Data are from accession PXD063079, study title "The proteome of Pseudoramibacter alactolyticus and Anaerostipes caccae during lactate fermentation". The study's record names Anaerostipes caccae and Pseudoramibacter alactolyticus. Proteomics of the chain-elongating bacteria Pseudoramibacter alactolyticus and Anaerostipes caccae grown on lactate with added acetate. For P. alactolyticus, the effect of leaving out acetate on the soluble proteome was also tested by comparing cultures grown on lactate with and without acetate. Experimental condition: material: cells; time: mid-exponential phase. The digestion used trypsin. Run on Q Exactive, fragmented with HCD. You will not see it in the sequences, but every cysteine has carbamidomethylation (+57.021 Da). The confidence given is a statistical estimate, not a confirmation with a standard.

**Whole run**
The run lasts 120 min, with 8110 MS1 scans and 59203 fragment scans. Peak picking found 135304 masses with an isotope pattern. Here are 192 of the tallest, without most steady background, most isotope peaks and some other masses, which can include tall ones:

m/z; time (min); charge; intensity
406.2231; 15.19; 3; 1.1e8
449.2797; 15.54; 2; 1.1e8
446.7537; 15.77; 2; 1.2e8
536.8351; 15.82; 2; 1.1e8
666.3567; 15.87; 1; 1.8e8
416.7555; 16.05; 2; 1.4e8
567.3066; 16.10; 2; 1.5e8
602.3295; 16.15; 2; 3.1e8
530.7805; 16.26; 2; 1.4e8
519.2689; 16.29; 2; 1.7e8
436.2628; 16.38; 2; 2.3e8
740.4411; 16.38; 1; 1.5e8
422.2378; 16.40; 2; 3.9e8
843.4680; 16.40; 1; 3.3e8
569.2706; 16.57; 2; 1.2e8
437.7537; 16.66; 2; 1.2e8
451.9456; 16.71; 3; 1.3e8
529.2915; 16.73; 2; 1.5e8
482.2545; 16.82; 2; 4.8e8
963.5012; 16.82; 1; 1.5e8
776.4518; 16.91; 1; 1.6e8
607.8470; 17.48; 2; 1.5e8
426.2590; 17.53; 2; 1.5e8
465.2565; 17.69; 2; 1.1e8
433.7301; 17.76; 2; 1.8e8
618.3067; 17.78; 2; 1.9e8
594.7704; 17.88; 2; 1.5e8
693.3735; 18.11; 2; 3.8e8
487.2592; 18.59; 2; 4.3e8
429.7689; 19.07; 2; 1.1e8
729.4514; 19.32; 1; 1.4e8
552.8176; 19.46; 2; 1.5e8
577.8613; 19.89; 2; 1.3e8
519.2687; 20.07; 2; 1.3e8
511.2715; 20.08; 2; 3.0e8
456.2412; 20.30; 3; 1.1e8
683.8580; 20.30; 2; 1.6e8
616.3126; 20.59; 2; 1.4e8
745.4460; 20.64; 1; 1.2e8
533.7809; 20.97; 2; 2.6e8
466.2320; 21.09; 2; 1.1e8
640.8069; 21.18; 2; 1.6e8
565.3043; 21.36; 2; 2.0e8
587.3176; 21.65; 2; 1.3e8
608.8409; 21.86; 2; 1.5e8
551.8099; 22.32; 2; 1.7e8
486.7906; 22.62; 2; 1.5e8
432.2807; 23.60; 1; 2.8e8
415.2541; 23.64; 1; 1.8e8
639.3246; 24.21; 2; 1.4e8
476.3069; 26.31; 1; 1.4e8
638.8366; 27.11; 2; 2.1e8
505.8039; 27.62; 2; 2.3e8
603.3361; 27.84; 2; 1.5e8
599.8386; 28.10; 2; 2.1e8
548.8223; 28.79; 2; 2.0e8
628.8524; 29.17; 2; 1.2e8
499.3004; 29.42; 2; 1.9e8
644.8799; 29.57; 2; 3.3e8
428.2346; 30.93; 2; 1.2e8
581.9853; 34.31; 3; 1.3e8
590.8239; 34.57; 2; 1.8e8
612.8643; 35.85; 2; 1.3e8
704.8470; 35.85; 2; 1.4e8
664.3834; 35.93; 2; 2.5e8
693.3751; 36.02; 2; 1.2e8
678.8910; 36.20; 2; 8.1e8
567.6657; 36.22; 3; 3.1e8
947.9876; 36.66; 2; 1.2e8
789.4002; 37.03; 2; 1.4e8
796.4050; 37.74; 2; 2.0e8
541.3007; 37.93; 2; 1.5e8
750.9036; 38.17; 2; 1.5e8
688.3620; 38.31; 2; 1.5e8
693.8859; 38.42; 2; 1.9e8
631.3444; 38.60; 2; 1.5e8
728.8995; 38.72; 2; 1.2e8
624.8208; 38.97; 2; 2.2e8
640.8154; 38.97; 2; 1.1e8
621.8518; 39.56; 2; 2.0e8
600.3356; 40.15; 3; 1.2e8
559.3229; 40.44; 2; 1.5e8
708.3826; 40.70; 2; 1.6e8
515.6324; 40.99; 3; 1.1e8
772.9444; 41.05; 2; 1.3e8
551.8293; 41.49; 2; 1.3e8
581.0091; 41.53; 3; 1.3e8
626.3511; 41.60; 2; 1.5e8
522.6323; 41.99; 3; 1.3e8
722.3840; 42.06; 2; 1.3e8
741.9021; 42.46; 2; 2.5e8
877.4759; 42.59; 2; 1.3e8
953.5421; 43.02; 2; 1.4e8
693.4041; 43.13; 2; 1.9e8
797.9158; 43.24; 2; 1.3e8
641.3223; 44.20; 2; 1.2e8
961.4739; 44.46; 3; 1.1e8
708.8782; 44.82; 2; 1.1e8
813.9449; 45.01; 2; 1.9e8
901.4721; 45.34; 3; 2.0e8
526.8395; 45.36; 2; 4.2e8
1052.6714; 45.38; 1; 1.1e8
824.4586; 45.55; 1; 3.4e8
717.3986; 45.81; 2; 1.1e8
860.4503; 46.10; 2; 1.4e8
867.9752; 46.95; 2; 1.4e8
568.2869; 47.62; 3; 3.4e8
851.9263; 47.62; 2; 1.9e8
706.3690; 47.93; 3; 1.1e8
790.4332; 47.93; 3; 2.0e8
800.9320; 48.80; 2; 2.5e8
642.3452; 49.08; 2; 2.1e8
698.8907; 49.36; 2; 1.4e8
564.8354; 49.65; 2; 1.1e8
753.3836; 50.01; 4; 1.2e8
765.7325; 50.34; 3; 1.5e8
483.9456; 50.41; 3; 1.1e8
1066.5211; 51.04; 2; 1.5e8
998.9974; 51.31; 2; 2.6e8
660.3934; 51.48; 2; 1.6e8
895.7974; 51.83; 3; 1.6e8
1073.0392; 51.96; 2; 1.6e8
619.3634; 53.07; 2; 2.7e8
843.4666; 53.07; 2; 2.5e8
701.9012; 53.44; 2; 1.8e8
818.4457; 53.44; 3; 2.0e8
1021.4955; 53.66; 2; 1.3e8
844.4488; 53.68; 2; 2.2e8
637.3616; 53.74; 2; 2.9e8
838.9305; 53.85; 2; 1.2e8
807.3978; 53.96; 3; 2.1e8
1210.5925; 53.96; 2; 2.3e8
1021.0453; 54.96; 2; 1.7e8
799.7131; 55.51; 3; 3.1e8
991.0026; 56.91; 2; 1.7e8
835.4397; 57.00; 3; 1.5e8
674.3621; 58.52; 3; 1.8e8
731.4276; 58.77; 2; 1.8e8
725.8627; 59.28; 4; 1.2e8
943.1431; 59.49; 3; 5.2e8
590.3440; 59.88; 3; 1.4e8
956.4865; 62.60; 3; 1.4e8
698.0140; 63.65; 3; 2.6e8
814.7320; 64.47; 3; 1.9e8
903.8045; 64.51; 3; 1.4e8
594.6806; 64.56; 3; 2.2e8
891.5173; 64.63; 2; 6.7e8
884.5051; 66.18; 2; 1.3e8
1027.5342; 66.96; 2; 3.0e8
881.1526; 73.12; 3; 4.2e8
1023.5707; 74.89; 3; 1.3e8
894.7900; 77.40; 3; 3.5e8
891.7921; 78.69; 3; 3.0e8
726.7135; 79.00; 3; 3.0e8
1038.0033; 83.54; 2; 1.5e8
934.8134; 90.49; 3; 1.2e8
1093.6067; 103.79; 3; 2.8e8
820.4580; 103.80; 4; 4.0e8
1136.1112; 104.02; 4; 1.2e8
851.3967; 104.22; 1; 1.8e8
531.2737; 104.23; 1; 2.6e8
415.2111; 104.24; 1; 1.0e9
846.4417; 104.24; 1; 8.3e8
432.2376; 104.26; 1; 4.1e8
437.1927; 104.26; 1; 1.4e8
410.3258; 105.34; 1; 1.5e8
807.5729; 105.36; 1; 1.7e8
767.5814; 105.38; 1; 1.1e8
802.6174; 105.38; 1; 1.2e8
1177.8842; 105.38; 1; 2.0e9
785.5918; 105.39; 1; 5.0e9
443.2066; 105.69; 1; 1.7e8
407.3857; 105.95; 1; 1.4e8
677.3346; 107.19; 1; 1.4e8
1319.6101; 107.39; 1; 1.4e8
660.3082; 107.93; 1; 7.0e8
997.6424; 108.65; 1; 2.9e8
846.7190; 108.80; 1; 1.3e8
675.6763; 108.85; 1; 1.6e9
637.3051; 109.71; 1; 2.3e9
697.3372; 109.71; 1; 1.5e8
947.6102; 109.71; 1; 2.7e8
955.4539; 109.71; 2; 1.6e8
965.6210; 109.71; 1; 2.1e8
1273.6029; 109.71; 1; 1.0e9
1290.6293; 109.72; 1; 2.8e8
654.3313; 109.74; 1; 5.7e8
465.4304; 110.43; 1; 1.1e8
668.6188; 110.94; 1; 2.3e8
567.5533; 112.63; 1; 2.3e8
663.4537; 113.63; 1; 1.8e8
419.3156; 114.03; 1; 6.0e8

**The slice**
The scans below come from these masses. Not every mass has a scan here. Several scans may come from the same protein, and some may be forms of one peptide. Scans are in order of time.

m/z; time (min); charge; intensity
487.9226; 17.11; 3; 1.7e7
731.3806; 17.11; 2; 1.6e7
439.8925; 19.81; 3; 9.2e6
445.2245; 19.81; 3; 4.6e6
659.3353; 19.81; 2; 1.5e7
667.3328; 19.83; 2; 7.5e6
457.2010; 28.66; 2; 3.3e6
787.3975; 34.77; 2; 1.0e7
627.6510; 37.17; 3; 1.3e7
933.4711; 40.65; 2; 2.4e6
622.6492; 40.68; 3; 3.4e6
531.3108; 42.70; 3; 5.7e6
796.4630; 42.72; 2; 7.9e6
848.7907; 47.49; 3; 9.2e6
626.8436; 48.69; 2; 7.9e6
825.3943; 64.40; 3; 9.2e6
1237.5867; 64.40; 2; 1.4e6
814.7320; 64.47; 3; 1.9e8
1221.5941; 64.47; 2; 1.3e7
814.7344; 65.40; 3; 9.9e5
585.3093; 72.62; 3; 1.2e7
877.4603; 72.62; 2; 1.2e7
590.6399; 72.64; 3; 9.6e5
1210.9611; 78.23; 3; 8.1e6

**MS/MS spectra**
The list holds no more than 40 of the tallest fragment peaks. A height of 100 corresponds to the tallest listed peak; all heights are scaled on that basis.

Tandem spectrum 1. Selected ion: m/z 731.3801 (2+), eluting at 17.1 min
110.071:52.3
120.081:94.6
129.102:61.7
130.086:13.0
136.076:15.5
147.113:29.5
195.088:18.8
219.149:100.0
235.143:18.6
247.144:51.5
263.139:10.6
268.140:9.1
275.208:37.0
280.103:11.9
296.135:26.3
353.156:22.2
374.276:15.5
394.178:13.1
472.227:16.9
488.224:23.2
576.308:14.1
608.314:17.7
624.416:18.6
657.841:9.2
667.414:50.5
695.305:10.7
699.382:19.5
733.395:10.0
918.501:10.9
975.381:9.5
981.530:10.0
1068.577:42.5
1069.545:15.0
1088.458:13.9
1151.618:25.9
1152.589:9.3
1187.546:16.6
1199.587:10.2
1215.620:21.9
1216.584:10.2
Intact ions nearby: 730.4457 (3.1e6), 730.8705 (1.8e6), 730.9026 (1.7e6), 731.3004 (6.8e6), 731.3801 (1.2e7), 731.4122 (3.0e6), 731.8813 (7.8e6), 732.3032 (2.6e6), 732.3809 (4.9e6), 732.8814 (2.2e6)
First choice: FVM[Oxidation]SNQDHLVKK
ID confidence: 99%
Assignments: 147.113 -> y1, 275.208 -> y2, 374.276 -> y3, 624.416 -> y5, 981.530 -> y8, 1068.577 -> y9, 1215.620 -> y10, 608.314 -> y10++, 657.841 -> y11++, 247.144 -> b2, 394.178 -> b3, 975.381 -> b8, 1187.546 -> b10, 129.102 -> y1-H2O, 130.086 -> y1-NH3, 1151.618 -> y10-CH4SO, 576.308 -> y10-CH4SO++, 219.149 -> a2, 699.382 -> prec-CH4SO++, 110.071 -> imm. H, 120.081 -> imm. F

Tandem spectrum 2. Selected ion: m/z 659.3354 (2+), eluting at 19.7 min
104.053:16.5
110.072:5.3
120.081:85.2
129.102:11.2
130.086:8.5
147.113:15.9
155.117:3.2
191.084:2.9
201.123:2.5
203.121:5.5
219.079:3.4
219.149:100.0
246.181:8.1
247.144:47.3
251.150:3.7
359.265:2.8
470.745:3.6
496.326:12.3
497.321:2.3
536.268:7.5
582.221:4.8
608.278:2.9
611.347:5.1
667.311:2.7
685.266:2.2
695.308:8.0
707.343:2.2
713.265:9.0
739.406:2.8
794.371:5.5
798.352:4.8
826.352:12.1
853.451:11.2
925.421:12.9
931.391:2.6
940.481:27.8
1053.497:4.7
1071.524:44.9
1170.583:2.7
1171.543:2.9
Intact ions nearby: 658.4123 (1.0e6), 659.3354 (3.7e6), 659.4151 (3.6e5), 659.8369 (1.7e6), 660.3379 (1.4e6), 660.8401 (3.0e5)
Relative to scan 1, the neutral mass is about 144.09 Da lighter. Recurring here: that scan's b2 and y1. Shifted by that mass, divided by the ion's charge: that scan's y10 to 1071.524 (y9 here), y10++ to 536.268 (y9++ here).
First choice: FVMSNQDHLVK
ID confidence: 99%
Assignments: 147.113 -> y1, 246.181 -> y2, 359.265 -> y3, 496.326 -> y4, 611.347 -> y5, 739.406 -> y6, 853.451 -> y7, 940.481 -> y8, 470.745 -> y8++, 1071.524 -> y9, 536.268 -> y9++, 1170.583 -> y10, 247.144 -> b2, 1171.543 -> b10, 129.102 -> y1-H2O, 130.086 -> y1-NH3, 219.149 -> a2, 191.084 -> int MS-CO, 219.079 -> int MS, 251.150 -> int HL, 104.053 -> imm. M, 110.072 -> imm. H, 120.081 -> imm. F

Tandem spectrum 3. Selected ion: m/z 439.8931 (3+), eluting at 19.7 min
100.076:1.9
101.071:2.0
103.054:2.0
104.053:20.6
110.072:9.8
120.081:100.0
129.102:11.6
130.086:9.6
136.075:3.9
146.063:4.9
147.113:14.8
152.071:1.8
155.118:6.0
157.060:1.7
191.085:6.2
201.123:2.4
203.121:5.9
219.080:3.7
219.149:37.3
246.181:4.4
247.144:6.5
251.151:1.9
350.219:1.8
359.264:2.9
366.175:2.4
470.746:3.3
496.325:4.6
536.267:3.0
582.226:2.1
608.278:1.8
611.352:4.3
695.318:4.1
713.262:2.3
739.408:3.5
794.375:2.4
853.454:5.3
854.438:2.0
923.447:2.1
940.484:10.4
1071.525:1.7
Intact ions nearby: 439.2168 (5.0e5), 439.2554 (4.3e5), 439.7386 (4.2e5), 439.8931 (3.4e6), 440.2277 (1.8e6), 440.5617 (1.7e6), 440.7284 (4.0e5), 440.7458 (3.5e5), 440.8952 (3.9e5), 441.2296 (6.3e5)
The same neutral mass as scan 2, at another charge and at about the same time. Recurring here: scan 2's y4, y5, y6, y7, y8, y8++, y9 and y9++.
First choice: FVMSNQDHLVK
ID confidence: 99%
Assignments: 147.113 -> y1, 246.181 -> y2, 359.264 -> y3, 496.325 -> y4, 611.352 -> y5, 739.408 -> y6, 853.454 -> y7, 940.484 -> y8, 470.746 -> y8++, 1071.525 -> y9, 536.267 -> y9++, 247.144 -> b2, 129.102 -> y1-H2O, 130.086 -> y1-NH3, 219.149 -> a2, 191.085 -> int MS-CO, 219.080 -> int MS, 251.151 -> int HL, 350.219 -> int HLV, 366.175 -> int DHL, 101.071 -> imm. Q, 104.053 -> imm. M, 110.072 -> imm. H, 120.081 -> imm. F

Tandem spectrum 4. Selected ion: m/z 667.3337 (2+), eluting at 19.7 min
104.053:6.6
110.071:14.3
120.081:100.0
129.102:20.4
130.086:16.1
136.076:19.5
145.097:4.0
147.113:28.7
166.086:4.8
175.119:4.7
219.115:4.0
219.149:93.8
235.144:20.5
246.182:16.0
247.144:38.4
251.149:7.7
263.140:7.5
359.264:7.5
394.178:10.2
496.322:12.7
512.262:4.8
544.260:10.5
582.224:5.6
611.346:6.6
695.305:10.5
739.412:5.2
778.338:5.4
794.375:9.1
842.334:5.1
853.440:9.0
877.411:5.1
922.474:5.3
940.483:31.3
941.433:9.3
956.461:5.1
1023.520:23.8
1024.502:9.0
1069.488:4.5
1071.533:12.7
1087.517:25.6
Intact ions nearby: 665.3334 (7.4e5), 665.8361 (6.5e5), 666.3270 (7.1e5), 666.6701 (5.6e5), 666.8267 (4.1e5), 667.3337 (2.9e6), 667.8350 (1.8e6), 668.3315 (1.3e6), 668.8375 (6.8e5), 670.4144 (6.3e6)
Against scan 3, this peptide measures about 16.00 Da heavier. The peaks in common include that scan's y1, y2, y3, y4, y5, y6, y7 and y8. Moved by the same mass, divided by the ion's charge: that scan's y9 to 1087.517, y9++ to 544.260.
First choice: FVM[Oxidation]SNQDHLVK
ID confidence: 99%
Assignments: 147.113 -> y1, 246.182 -> y2, 359.264 -> y3, 496.322 -> y4, 611.346 -> y5, 739.412 -> y6, 853.440 -> y7, 940.483 -> y8, 1087.517 -> y9, 544.260 -> y9++, 247.144 -> b2, 394.178 -> b3, 129.102 -> y1-H2O, 130.086 -> y1-NH3, 922.474 -> y8-H2O, 1023.520 -> y9-CH4SO, 512.262 -> y9-CH4SO++, 219.149 -> a2, 251.149 -> int HL, 104.053 -> imm. M, 110.071 -> imm. H, 120.081 -> imm. F

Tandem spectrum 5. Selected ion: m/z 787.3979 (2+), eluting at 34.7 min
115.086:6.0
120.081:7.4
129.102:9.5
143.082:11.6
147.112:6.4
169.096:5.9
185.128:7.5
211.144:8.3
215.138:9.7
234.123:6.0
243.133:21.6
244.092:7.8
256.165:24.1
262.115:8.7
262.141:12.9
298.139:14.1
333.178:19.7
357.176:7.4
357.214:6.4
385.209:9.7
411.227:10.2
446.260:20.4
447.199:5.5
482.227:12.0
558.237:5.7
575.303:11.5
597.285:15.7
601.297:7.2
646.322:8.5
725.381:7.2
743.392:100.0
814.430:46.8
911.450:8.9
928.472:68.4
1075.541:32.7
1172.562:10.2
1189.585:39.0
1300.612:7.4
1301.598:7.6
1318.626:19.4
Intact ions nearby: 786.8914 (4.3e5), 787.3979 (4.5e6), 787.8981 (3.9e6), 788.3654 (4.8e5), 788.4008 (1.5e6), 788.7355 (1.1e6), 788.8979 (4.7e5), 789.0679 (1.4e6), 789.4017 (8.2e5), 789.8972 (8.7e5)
First choice: AALENFNAPAELADK
ID confidence: 99%
Assignments: 147.112 -> y1, 262.141 -> y2, 333.178 -> y3, 446.260 -> y4, 575.303 -> y5, 743.392 -> y7, 814.430 -> y8, 928.472 -> y9, 1075.541 -> y10, 1189.585 -> y11, 1318.626 -> y12, 143.082 -> b2, 256.165 -> b3, 385.209 -> b4, 646.322 -> b6, 129.102 -> y1-H2O, 725.381 -> y7-H2O, 911.450 -> y9-NH3, 1172.562 -> y11-NH3, 1300.612 -> y12-H2O, 1301.598 -> y12-NH3, 482.227 -> b5-NH3, 115.086 -> a2, 357.214 -> a4, 169.096 -> int AP, 185.128 -> int AL, 215.138 -> int LE-CO, 243.133 -> int LE, 244.092 -> int EN, 298.139 -> int PAE, 357.176 -> int LEN, 411.227 -> int PAEL, 447.199 -> int NFNA, 597.285 -> int PAELAD, 120.081 -> imm. F

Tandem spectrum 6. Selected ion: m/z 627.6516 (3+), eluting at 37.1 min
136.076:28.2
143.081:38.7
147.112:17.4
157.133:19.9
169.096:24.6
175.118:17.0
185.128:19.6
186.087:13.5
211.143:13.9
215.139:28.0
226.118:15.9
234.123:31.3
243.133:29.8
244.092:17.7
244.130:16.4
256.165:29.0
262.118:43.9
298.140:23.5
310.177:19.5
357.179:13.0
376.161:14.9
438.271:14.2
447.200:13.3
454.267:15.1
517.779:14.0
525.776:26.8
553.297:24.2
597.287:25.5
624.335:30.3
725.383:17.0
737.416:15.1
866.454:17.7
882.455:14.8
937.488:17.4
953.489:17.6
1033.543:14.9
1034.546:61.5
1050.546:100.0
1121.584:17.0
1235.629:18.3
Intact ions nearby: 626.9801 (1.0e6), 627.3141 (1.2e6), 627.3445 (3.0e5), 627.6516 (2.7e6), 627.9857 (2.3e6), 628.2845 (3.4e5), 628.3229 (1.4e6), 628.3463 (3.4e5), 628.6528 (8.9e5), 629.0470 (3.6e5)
Against scan 5, the neutral mass is about 307.15 Da heavier. Recurring here: scan 5's b2, b3 and y1. Shifted by that mass: scan 5's y7 to 1050.546 (y9 here), y8 to 1121.584 (y10 here), y9 to 1235.629 (y11 here).
First choice: AALENFNAP[Oxidation]AELADKYK
ID confidence: 65%
Assignments: 147.112 -> y1, 310.177 -> y2, 438.271 -> y3, 553.297 -> y4, 624.335 -> y5, 737.416 -> y6, 866.454 -> y7, 937.488 -> y8, 1050.546 -> y9, 525.776 -> y9++, 1121.584 -> y10, 1235.629 -> y11, 143.081 -> b2, 256.165 -> b3, 157.133 -> int AL-CO, 185.128 -> int AL, 186.087 -> int NA, 215.139 -> int LE-CO, 234.123 -> int NF-CO, 243.133 -> int LE, 244.092 -> int EN, 244.130 -> int DK, 262.118 -> int NF, 357.179 -> int LEN, 376.161 -> int NFN, 447.200 -> int NFNA, 136.076 -> imm. Y

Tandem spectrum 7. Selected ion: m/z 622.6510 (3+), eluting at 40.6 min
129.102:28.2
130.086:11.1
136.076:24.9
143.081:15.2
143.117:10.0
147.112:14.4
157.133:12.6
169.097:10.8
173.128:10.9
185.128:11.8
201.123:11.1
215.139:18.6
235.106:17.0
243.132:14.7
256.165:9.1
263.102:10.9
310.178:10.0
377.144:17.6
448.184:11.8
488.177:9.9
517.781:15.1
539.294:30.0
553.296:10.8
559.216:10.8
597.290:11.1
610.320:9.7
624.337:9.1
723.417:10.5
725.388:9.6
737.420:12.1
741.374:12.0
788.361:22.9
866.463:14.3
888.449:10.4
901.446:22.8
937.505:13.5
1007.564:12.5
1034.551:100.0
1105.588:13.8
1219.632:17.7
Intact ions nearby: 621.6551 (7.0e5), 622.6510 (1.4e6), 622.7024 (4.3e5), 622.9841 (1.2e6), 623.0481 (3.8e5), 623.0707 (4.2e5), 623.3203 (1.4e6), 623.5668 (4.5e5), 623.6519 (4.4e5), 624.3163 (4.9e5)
Compared with scan 5, this peptide measures about 292.15 Da heavier. Shared peaks include scan 5's b2, b3 and y1.
First choice: AALEN[Deamidated]FNAPAELADKYK
ID confidence: 65%
Other contenders: AALENFNAPAELADKYK via the M+1 peak - 25%
Assignments (first sequence): 147.112 -> y1, 310.178 -> y2, 553.296 -> y4, 624.337 -> y5, 737.420 -> y6, 866.463 -> y7, 937.505 -> y8, 1034.551 -> y9, 517.781 -> y9++, 1105.588 -> y10, 1219.632 -> y11, 610.320 -> y11++, 741.374 -> y13++, 143.081 -> b2, 256.165 -> b3, 129.102 -> y1-H2O, 130.086 -> y1-NH3, 157.133 -> int AL-CO, 169.097 -> int AP, 185.128 -> int AL, 215.139 -> int LE-CO, 235.106 -> int N[Deamidated]F-CO, 243.132 -> int LE, 263.102 -> int N[Deamidated]F, 377.144 -> int N[Deamidated]FN, 448.184 -> int N[Deamidated]FNA, 597.290 -> int PAELAD, 136.076 -> imm. Y

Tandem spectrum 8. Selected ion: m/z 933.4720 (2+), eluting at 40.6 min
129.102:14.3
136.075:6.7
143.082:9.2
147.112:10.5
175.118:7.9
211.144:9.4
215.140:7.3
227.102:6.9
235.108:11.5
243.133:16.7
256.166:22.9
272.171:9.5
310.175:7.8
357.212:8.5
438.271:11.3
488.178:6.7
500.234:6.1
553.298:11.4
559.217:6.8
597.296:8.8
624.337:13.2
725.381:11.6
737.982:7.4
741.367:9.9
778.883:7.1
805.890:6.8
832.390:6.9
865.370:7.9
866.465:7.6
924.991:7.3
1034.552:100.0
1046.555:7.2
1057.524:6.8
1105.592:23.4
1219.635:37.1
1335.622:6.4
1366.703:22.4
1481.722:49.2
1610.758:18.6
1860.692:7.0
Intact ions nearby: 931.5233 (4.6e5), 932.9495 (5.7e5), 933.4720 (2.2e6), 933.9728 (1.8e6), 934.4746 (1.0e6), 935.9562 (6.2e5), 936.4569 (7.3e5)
Against scan 5, this peptide measures about 292.15 Da heavier. The peaks in common include scan 5's b2, b3 and y1. Shifted by that mass: scan 5's y11 to 1481.722 (y13 here), y12 to 1610.758 (y14 here).
First choice: AALEN[Deamidated]FNAPAELADKYK
ID confidence: 99%
Assignments: 147.112 -> y1, 310.175 -> y2, 438.271 -> y3, 553.298 -> y4, 624.337 -> y5, 866.465 -> y7, 1034.552 -> y9, 1105.592 -> y10, 1219.635 -> y11, 1366.703 -> y12, 1481.722 -> y13, 741.367 -> y13++, 1610.758 -> y14, 805.890 -> y14++, 143.082 -> b2, 256.166 -> b3, 500.234 -> b5, 832.390 -> b8, 778.883 -> b15++, 129.102 -> y1-H2O, 215.140 -> int LE-CO, 243.133 -> int LE, 136.075 -> imm. Y

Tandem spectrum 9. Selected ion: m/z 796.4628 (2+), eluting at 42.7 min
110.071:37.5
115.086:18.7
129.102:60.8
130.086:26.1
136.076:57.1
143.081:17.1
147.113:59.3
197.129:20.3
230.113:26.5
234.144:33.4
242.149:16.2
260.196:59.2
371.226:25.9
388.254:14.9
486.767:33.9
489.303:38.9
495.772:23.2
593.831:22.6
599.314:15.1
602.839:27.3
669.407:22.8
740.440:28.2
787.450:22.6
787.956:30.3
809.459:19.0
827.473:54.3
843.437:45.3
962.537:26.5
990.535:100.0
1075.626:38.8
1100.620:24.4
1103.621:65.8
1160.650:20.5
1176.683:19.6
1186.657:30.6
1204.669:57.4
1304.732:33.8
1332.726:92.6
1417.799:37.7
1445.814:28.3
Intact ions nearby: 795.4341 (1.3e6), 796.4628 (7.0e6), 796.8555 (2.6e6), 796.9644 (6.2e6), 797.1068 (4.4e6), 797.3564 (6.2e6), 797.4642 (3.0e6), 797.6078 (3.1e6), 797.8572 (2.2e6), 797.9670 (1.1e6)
First choice: AIRNTIASYLTQIK
ID confidence: 99%
Assignments: 147.113 -> y1, 260.196 -> y2, 388.254 -> y3, 489.303 -> y4, 669.407 -> b6, 740.440 -> b7, 827.473 -> b8, 990.535 -> b9, 495.772 -> b9++, 1103.621 -> b10, 1204.669 -> b11, 602.839 -> b11++, 1332.726 -> b12, 1445.814 -> b13, 129.102 -> y1-H2O, 130.086 -> y1-NH3, 371.226 -> y3-NH3, 809.459 -> b8-H2O, 486.767 -> b9-H2O++, 1186.657 -> b11-H2O, 593.831 -> b11-H2O++, 962.537 -> a9, 1075.626 -> a10, 1304.732 -> a12, 787.450 -> prec-H2O++, 787.956 -> prec-NH3++, 230.113 -> int TQ, 242.149 -> int QI, 136.076 -> imm. Y

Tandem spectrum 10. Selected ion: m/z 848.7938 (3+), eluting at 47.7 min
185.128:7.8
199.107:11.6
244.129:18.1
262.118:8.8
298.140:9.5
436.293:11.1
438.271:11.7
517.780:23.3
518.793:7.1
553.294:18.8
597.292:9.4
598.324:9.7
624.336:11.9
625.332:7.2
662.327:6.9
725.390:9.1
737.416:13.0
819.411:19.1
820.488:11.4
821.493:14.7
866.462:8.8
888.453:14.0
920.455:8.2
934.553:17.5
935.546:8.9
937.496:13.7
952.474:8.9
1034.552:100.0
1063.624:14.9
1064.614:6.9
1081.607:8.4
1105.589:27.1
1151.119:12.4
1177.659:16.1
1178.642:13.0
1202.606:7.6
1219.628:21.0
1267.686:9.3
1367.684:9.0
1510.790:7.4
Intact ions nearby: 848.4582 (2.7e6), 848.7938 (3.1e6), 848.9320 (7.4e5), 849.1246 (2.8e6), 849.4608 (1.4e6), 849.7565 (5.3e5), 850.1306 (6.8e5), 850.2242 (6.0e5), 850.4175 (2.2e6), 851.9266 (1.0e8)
First choice: AATPPLKAALENFNAPAELADKYK via the M+1 peak
ID confidence: 50%
Other contenders: AATPPLKAALEN[Deamidated]FNAPAELADKYK - 40%; AATPPLKAALENFN[Deamidated]APAELADKYK - 5%
Assignments (first sequence): 438.271 -> y3, 553.294 -> y4, 624.336 -> y5, 737.416 -> y6, 866.462 -> y7, 937.496 -> y8, 1034.552 -> y9, 517.780 -> y9++, 1105.589 -> y10, 1219.628 -> y11, 244.129 -> b3, 821.493 -> b9, 1063.624 -> b11, 1177.659 -> b12, 1202.606 -> y11-NH3, 888.453 -> y16-H2O++, 185.128 -> int AL, 199.107 -> int TP, 262.118 -> int NF, 298.140 -> int PAE, 436.293 -> int PPLK, 597.292 -> int PAELAD

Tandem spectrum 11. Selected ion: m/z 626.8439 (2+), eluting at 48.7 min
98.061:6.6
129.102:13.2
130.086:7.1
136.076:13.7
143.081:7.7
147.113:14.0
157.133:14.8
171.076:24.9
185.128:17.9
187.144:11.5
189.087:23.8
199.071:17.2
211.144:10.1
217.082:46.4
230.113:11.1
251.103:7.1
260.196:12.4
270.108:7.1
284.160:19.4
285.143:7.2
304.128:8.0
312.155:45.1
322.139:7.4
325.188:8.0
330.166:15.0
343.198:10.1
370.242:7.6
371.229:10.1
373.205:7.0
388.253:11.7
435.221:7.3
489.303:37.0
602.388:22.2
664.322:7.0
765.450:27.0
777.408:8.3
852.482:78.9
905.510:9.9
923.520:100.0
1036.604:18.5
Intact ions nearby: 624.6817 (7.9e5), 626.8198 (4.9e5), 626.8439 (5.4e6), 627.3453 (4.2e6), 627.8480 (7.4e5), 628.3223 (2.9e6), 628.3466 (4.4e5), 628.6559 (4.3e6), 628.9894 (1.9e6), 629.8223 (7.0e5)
Against scan 9, the neutral mass is about 339.24 Da lighter. Shared peaks include scan 9's y1, y2, y3 and y4. Shifted by that mass: that scan's b6 to 330.166 (b3 here).
First choice: N[Deamidated]TIASYLTQIK
ID confidence: 98%
Assignments: 147.113 -> y1, 260.196 -> y2, 388.253 -> y3, 489.303 -> y4, 602.388 -> y5, 765.450 -> y6, 852.482 -> y7, 923.520 -> y8, 1036.604 -> y9, 217.082 -> b2, 330.166 -> b3, 129.102 -> y1-H2O, 130.086 -> y1-NH3, 370.242 -> y3-H2O, 371.229 -> y3-NH3, 905.510 -> y8-H2O, 199.071 -> b2-H2O, 312.155 -> b3-H2O, 189.087 -> a2, 157.133 -> int IA-CO, 185.128 -> int IA, 230.113 -> int TQ, 251.103 -> int SY, 304.128 -> int ASY-H2O, 322.139 -> int ASY, 325.188 -> int LTQ-H2O, 343.198 -> int LTQ, 373.205 -> int TIAS, 435.221 -> int IASY, 136.076 -> imm. Y

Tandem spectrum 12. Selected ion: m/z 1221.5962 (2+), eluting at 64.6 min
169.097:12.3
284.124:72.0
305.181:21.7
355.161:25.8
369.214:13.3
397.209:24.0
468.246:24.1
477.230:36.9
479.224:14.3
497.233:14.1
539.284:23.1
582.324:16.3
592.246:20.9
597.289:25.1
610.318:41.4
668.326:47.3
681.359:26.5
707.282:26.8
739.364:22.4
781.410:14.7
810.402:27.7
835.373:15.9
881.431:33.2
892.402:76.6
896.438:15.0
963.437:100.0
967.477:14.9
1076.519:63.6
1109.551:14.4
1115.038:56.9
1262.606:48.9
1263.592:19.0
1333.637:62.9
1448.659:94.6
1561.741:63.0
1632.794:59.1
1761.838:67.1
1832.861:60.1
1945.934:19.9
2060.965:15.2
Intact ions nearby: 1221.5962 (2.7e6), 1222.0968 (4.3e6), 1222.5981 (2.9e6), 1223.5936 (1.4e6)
First choice: AAAPADLAEAIDAWIAGKDDGDASK
ID confidence: 99%
Assignments: 305.181 -> y3, 477.230 -> y5, 592.246 -> y6, 707.282 -> y7, 835.373 -> y8, 892.402 -> y9, 963.437 -> y10, 1076.519 -> y11, 1262.606 -> y12, 1333.637 -> y13, 1448.659 -> y14, 1561.741 -> y15, 1632.794 -> y16, 1761.838 -> y17, 1832.861 -> y18, 1945.934 -> y19, 2060.965 -> y20, 1115.038 -> y22++, 497.233 -> b6, 610.318 -> b7, 681.359 -> b8, 810.402 -> b9, 881.431 -> b10, 1109.551 -> b12, 479.224 -> b6-H2O, 582.324 -> a7, 169.097 -> int AP, 284.124 -> int PAD, 355.161 -> int APAD, 397.209 -> int PADL, 468.246 -> int PADLA, 597.289 -> int PADLAE

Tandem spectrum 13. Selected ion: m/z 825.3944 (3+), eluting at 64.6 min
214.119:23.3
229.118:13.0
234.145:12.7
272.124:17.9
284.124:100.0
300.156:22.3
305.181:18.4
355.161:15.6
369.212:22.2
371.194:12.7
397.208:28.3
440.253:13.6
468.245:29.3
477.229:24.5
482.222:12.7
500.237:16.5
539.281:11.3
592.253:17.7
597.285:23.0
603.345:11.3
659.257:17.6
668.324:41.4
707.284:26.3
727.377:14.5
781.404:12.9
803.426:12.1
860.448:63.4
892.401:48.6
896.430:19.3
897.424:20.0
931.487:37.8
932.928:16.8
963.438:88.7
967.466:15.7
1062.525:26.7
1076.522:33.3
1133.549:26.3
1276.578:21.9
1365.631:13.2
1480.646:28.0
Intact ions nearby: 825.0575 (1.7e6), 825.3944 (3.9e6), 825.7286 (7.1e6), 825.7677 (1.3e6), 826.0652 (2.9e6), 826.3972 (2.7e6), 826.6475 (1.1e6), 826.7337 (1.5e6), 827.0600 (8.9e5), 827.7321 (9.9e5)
Against scan 12, the neutral mass is about 31.98 Da heavier. The peaks in common include that scan's y3, y5, y6, y7, y9, y10 and y11. Shifted by that mass: that scan's y13 to 1365.631, y14 to 1480.646.
First choice: AAAPADLAEAIDAW[Dioxidation]IAGKDDGDASK
ID confidence: 85%
Assignments: 234.145 -> y2, 305.181 -> y3, 477.229 -> y5, 592.253 -> y6, 707.284 -> y7, 892.401 -> y9, 963.438 -> y10, 482.222 -> y10++, 1076.522 -> y11, 1365.631 -> y13, 1480.646 -> y14, 932.928 -> y18++, 214.119 -> b3, 1276.578 -> y12-H2O, 272.124 -> int AEA, 284.124 -> int PAD, 300.156 -> int ADL, 355.161 -> int APAD, 371.194 -> int ADLA, 397.208 -> int PADL, 468.245 -> int PADLA, 597.285 -> int PADLAE

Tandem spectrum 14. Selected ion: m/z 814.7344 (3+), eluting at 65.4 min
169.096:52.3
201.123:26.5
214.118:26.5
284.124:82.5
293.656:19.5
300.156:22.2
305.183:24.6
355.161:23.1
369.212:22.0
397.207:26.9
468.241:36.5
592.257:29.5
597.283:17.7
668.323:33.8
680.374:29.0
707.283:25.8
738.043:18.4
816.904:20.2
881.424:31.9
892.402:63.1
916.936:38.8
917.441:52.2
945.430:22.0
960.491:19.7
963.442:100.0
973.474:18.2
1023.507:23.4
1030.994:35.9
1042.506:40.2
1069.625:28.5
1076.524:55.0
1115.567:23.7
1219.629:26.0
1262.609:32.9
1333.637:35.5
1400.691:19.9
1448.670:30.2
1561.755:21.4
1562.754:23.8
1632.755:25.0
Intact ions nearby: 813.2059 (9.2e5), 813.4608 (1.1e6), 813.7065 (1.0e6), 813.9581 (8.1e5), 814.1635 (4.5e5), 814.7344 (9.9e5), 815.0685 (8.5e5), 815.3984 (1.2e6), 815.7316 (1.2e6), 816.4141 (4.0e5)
The same neutral mass as scan 12, at another charge. Shared peaks include scan 12's y7, y9, y10, y11, y12, y13, y14 and y15.
First choice: AAAPADLAEAIDAWIAGKDDGDASK
ID confidence: 99%
Assignments: 305.183 -> y3, 592.257 -> y6, 707.283 -> y7, 892.402 -> y9, 963.442 -> y10, 1076.524 -> y11, 1262.609 -> y12, 1333.637 -> y13, 1448.670 -> y14, 1561.755 -> y15, 816.904 -> y16++, 916.936 -> y18++, 973.474 -> y19++, 1030.994 -> y20++, 214.118 -> b3, 881.424 -> b10, 945.430 -> y10-H2O, 917.441 -> b19-NH3++, 169.096 -> int AP, 284.124 -> int PAD, 300.156 -> int ADL, 355.161 -> int APAD, 397.207 -> int PADL, 1562.754 -> y15 isotope

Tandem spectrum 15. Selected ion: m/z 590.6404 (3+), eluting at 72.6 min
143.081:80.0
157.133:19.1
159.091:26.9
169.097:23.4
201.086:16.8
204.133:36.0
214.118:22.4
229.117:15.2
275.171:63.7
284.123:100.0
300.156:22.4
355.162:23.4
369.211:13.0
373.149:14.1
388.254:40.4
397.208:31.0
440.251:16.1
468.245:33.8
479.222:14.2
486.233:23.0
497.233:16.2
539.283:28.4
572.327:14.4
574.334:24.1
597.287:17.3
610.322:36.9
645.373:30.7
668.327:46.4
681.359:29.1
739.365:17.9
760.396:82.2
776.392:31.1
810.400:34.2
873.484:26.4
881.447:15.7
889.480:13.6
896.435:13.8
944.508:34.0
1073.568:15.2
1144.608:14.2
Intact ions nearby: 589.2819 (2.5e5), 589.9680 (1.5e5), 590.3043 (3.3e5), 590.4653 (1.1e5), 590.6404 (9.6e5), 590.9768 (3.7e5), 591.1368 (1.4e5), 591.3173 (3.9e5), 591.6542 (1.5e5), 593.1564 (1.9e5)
First choice: no reliable match

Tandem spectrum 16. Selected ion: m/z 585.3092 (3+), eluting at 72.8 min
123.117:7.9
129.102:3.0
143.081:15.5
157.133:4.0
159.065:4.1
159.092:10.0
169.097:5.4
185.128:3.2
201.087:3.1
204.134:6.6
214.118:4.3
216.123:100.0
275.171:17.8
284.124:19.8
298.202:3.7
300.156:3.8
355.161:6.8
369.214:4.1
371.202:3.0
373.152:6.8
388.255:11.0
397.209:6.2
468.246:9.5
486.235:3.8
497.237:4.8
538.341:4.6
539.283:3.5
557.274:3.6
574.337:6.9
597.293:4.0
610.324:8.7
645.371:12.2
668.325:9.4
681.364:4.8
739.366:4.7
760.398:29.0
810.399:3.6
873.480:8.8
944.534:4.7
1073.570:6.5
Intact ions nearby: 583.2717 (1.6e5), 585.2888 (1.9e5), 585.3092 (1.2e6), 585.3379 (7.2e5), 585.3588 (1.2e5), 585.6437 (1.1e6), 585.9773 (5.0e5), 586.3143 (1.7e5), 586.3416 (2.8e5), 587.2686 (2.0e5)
Relative to scan 12, this peptide measures about 688.27 Da lighter. The peaks in common include scan 12's b6, b7, b8 and b9. Shifted by that mass: that scan's y9 to 204.134 (y2 here), y10 to 275.171 (y3 here), y11 to 388.255 (y4 here), y12 to 574.337 (y5 here), y13 to 645.371 (y6 here).
First choice: AAAPADLAEAIDAWIAGK
ID confidence: 99%
Assignments: 204.134 -> y2, 275.171 -> y3, 388.255 -> y4, 574.337 -> y5, 645.371 -> y6, 760.398 -> y7, 873.480 -> y8, 1073.570 -> y10, 143.081 -> b2, 214.118 -> b3, 497.237 -> b6, 610.324 -> b7, 681.364 -> b8, 810.399 -> b9, 129.102 -> y1-H2O, 157.133 -> int LA-CO, 169.097 -> int AP, 185.128 -> int LA, 201.087 -> int AE, 284.124 -> int PAD, 300.156 -> int ADL, 355.161 -> int APAD, 373.152 -> int DAW, 397.209 -> int PADL, 468.246 -> int PADLA, 486.235 -> int IDAW, 159.092 -> imm. W

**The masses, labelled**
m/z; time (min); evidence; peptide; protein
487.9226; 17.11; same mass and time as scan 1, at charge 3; FVM[Oxidation]SNQDHLVKK; nifJ
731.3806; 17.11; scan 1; FVM[Oxidation]SNQDHLVKK; nifJ
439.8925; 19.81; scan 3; FVMSNQDHLVK; nifJ
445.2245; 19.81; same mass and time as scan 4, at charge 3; FVM[Oxidation]SNQDHLVK; nifJ
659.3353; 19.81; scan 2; FVMSNQDHLVK; nifJ
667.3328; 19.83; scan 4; FVM[Oxidation]SNQDHLVK; nifJ
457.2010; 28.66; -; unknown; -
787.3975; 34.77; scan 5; AALENFNAPAELADK; nifJ
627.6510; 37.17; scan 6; AALENFNAP[Oxidation]AELADKYK (uncertain); nifJ, if the peptide is right
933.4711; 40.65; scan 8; AALEN[Deamidated]FNAPAELADKYK; nifJ
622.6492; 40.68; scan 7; AALEN[Deamidated]FNAPAELADKYK (uncertain); nifJ
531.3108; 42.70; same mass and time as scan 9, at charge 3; AIRNTIASYLTQIK; nifJ
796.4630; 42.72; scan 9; AIRNTIASYLTQIK; nifJ
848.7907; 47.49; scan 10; AATPPLKAALENFNAPAELADKYK via the M+1 peak (uncertain); nifJ
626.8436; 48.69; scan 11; N[Deamidated]TIASYLTQIK; nifJ
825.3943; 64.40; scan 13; AAAPADLAEAIDAW[Dioxidation]IAGKDDGDASK; nifJ
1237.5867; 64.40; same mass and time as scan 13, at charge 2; AAAPADLAEAIDAW[Dioxidation]IAGKDDGDASK; nifJ
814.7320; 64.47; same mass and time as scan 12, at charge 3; AAAPADLAEAIDAWIAGKDDGDASK; nifJ
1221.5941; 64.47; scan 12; AAAPADLAEAIDAWIAGKDDGDASK; nifJ
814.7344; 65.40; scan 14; AAAPADLAEAIDAWIAGKDDGDASK; nifJ
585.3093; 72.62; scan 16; AAAPADLAEAIDAWIAGK; nifJ
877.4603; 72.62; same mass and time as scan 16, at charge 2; AAAPADLAEAIDAWIAGK; nifJ
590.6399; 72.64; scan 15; unknown; -
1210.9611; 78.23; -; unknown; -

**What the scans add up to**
- Scans 1, 2, 3, 4, 5, 7, 8, 9, 10, 11, 12, 13, 14 and 16: 9 peptides of Pyruvate:ferredoxin oxidoreductase (nifJ, E6MEU9). These scans cover residues 891-965 of its 1175 residues. Scan 6 may belong here too.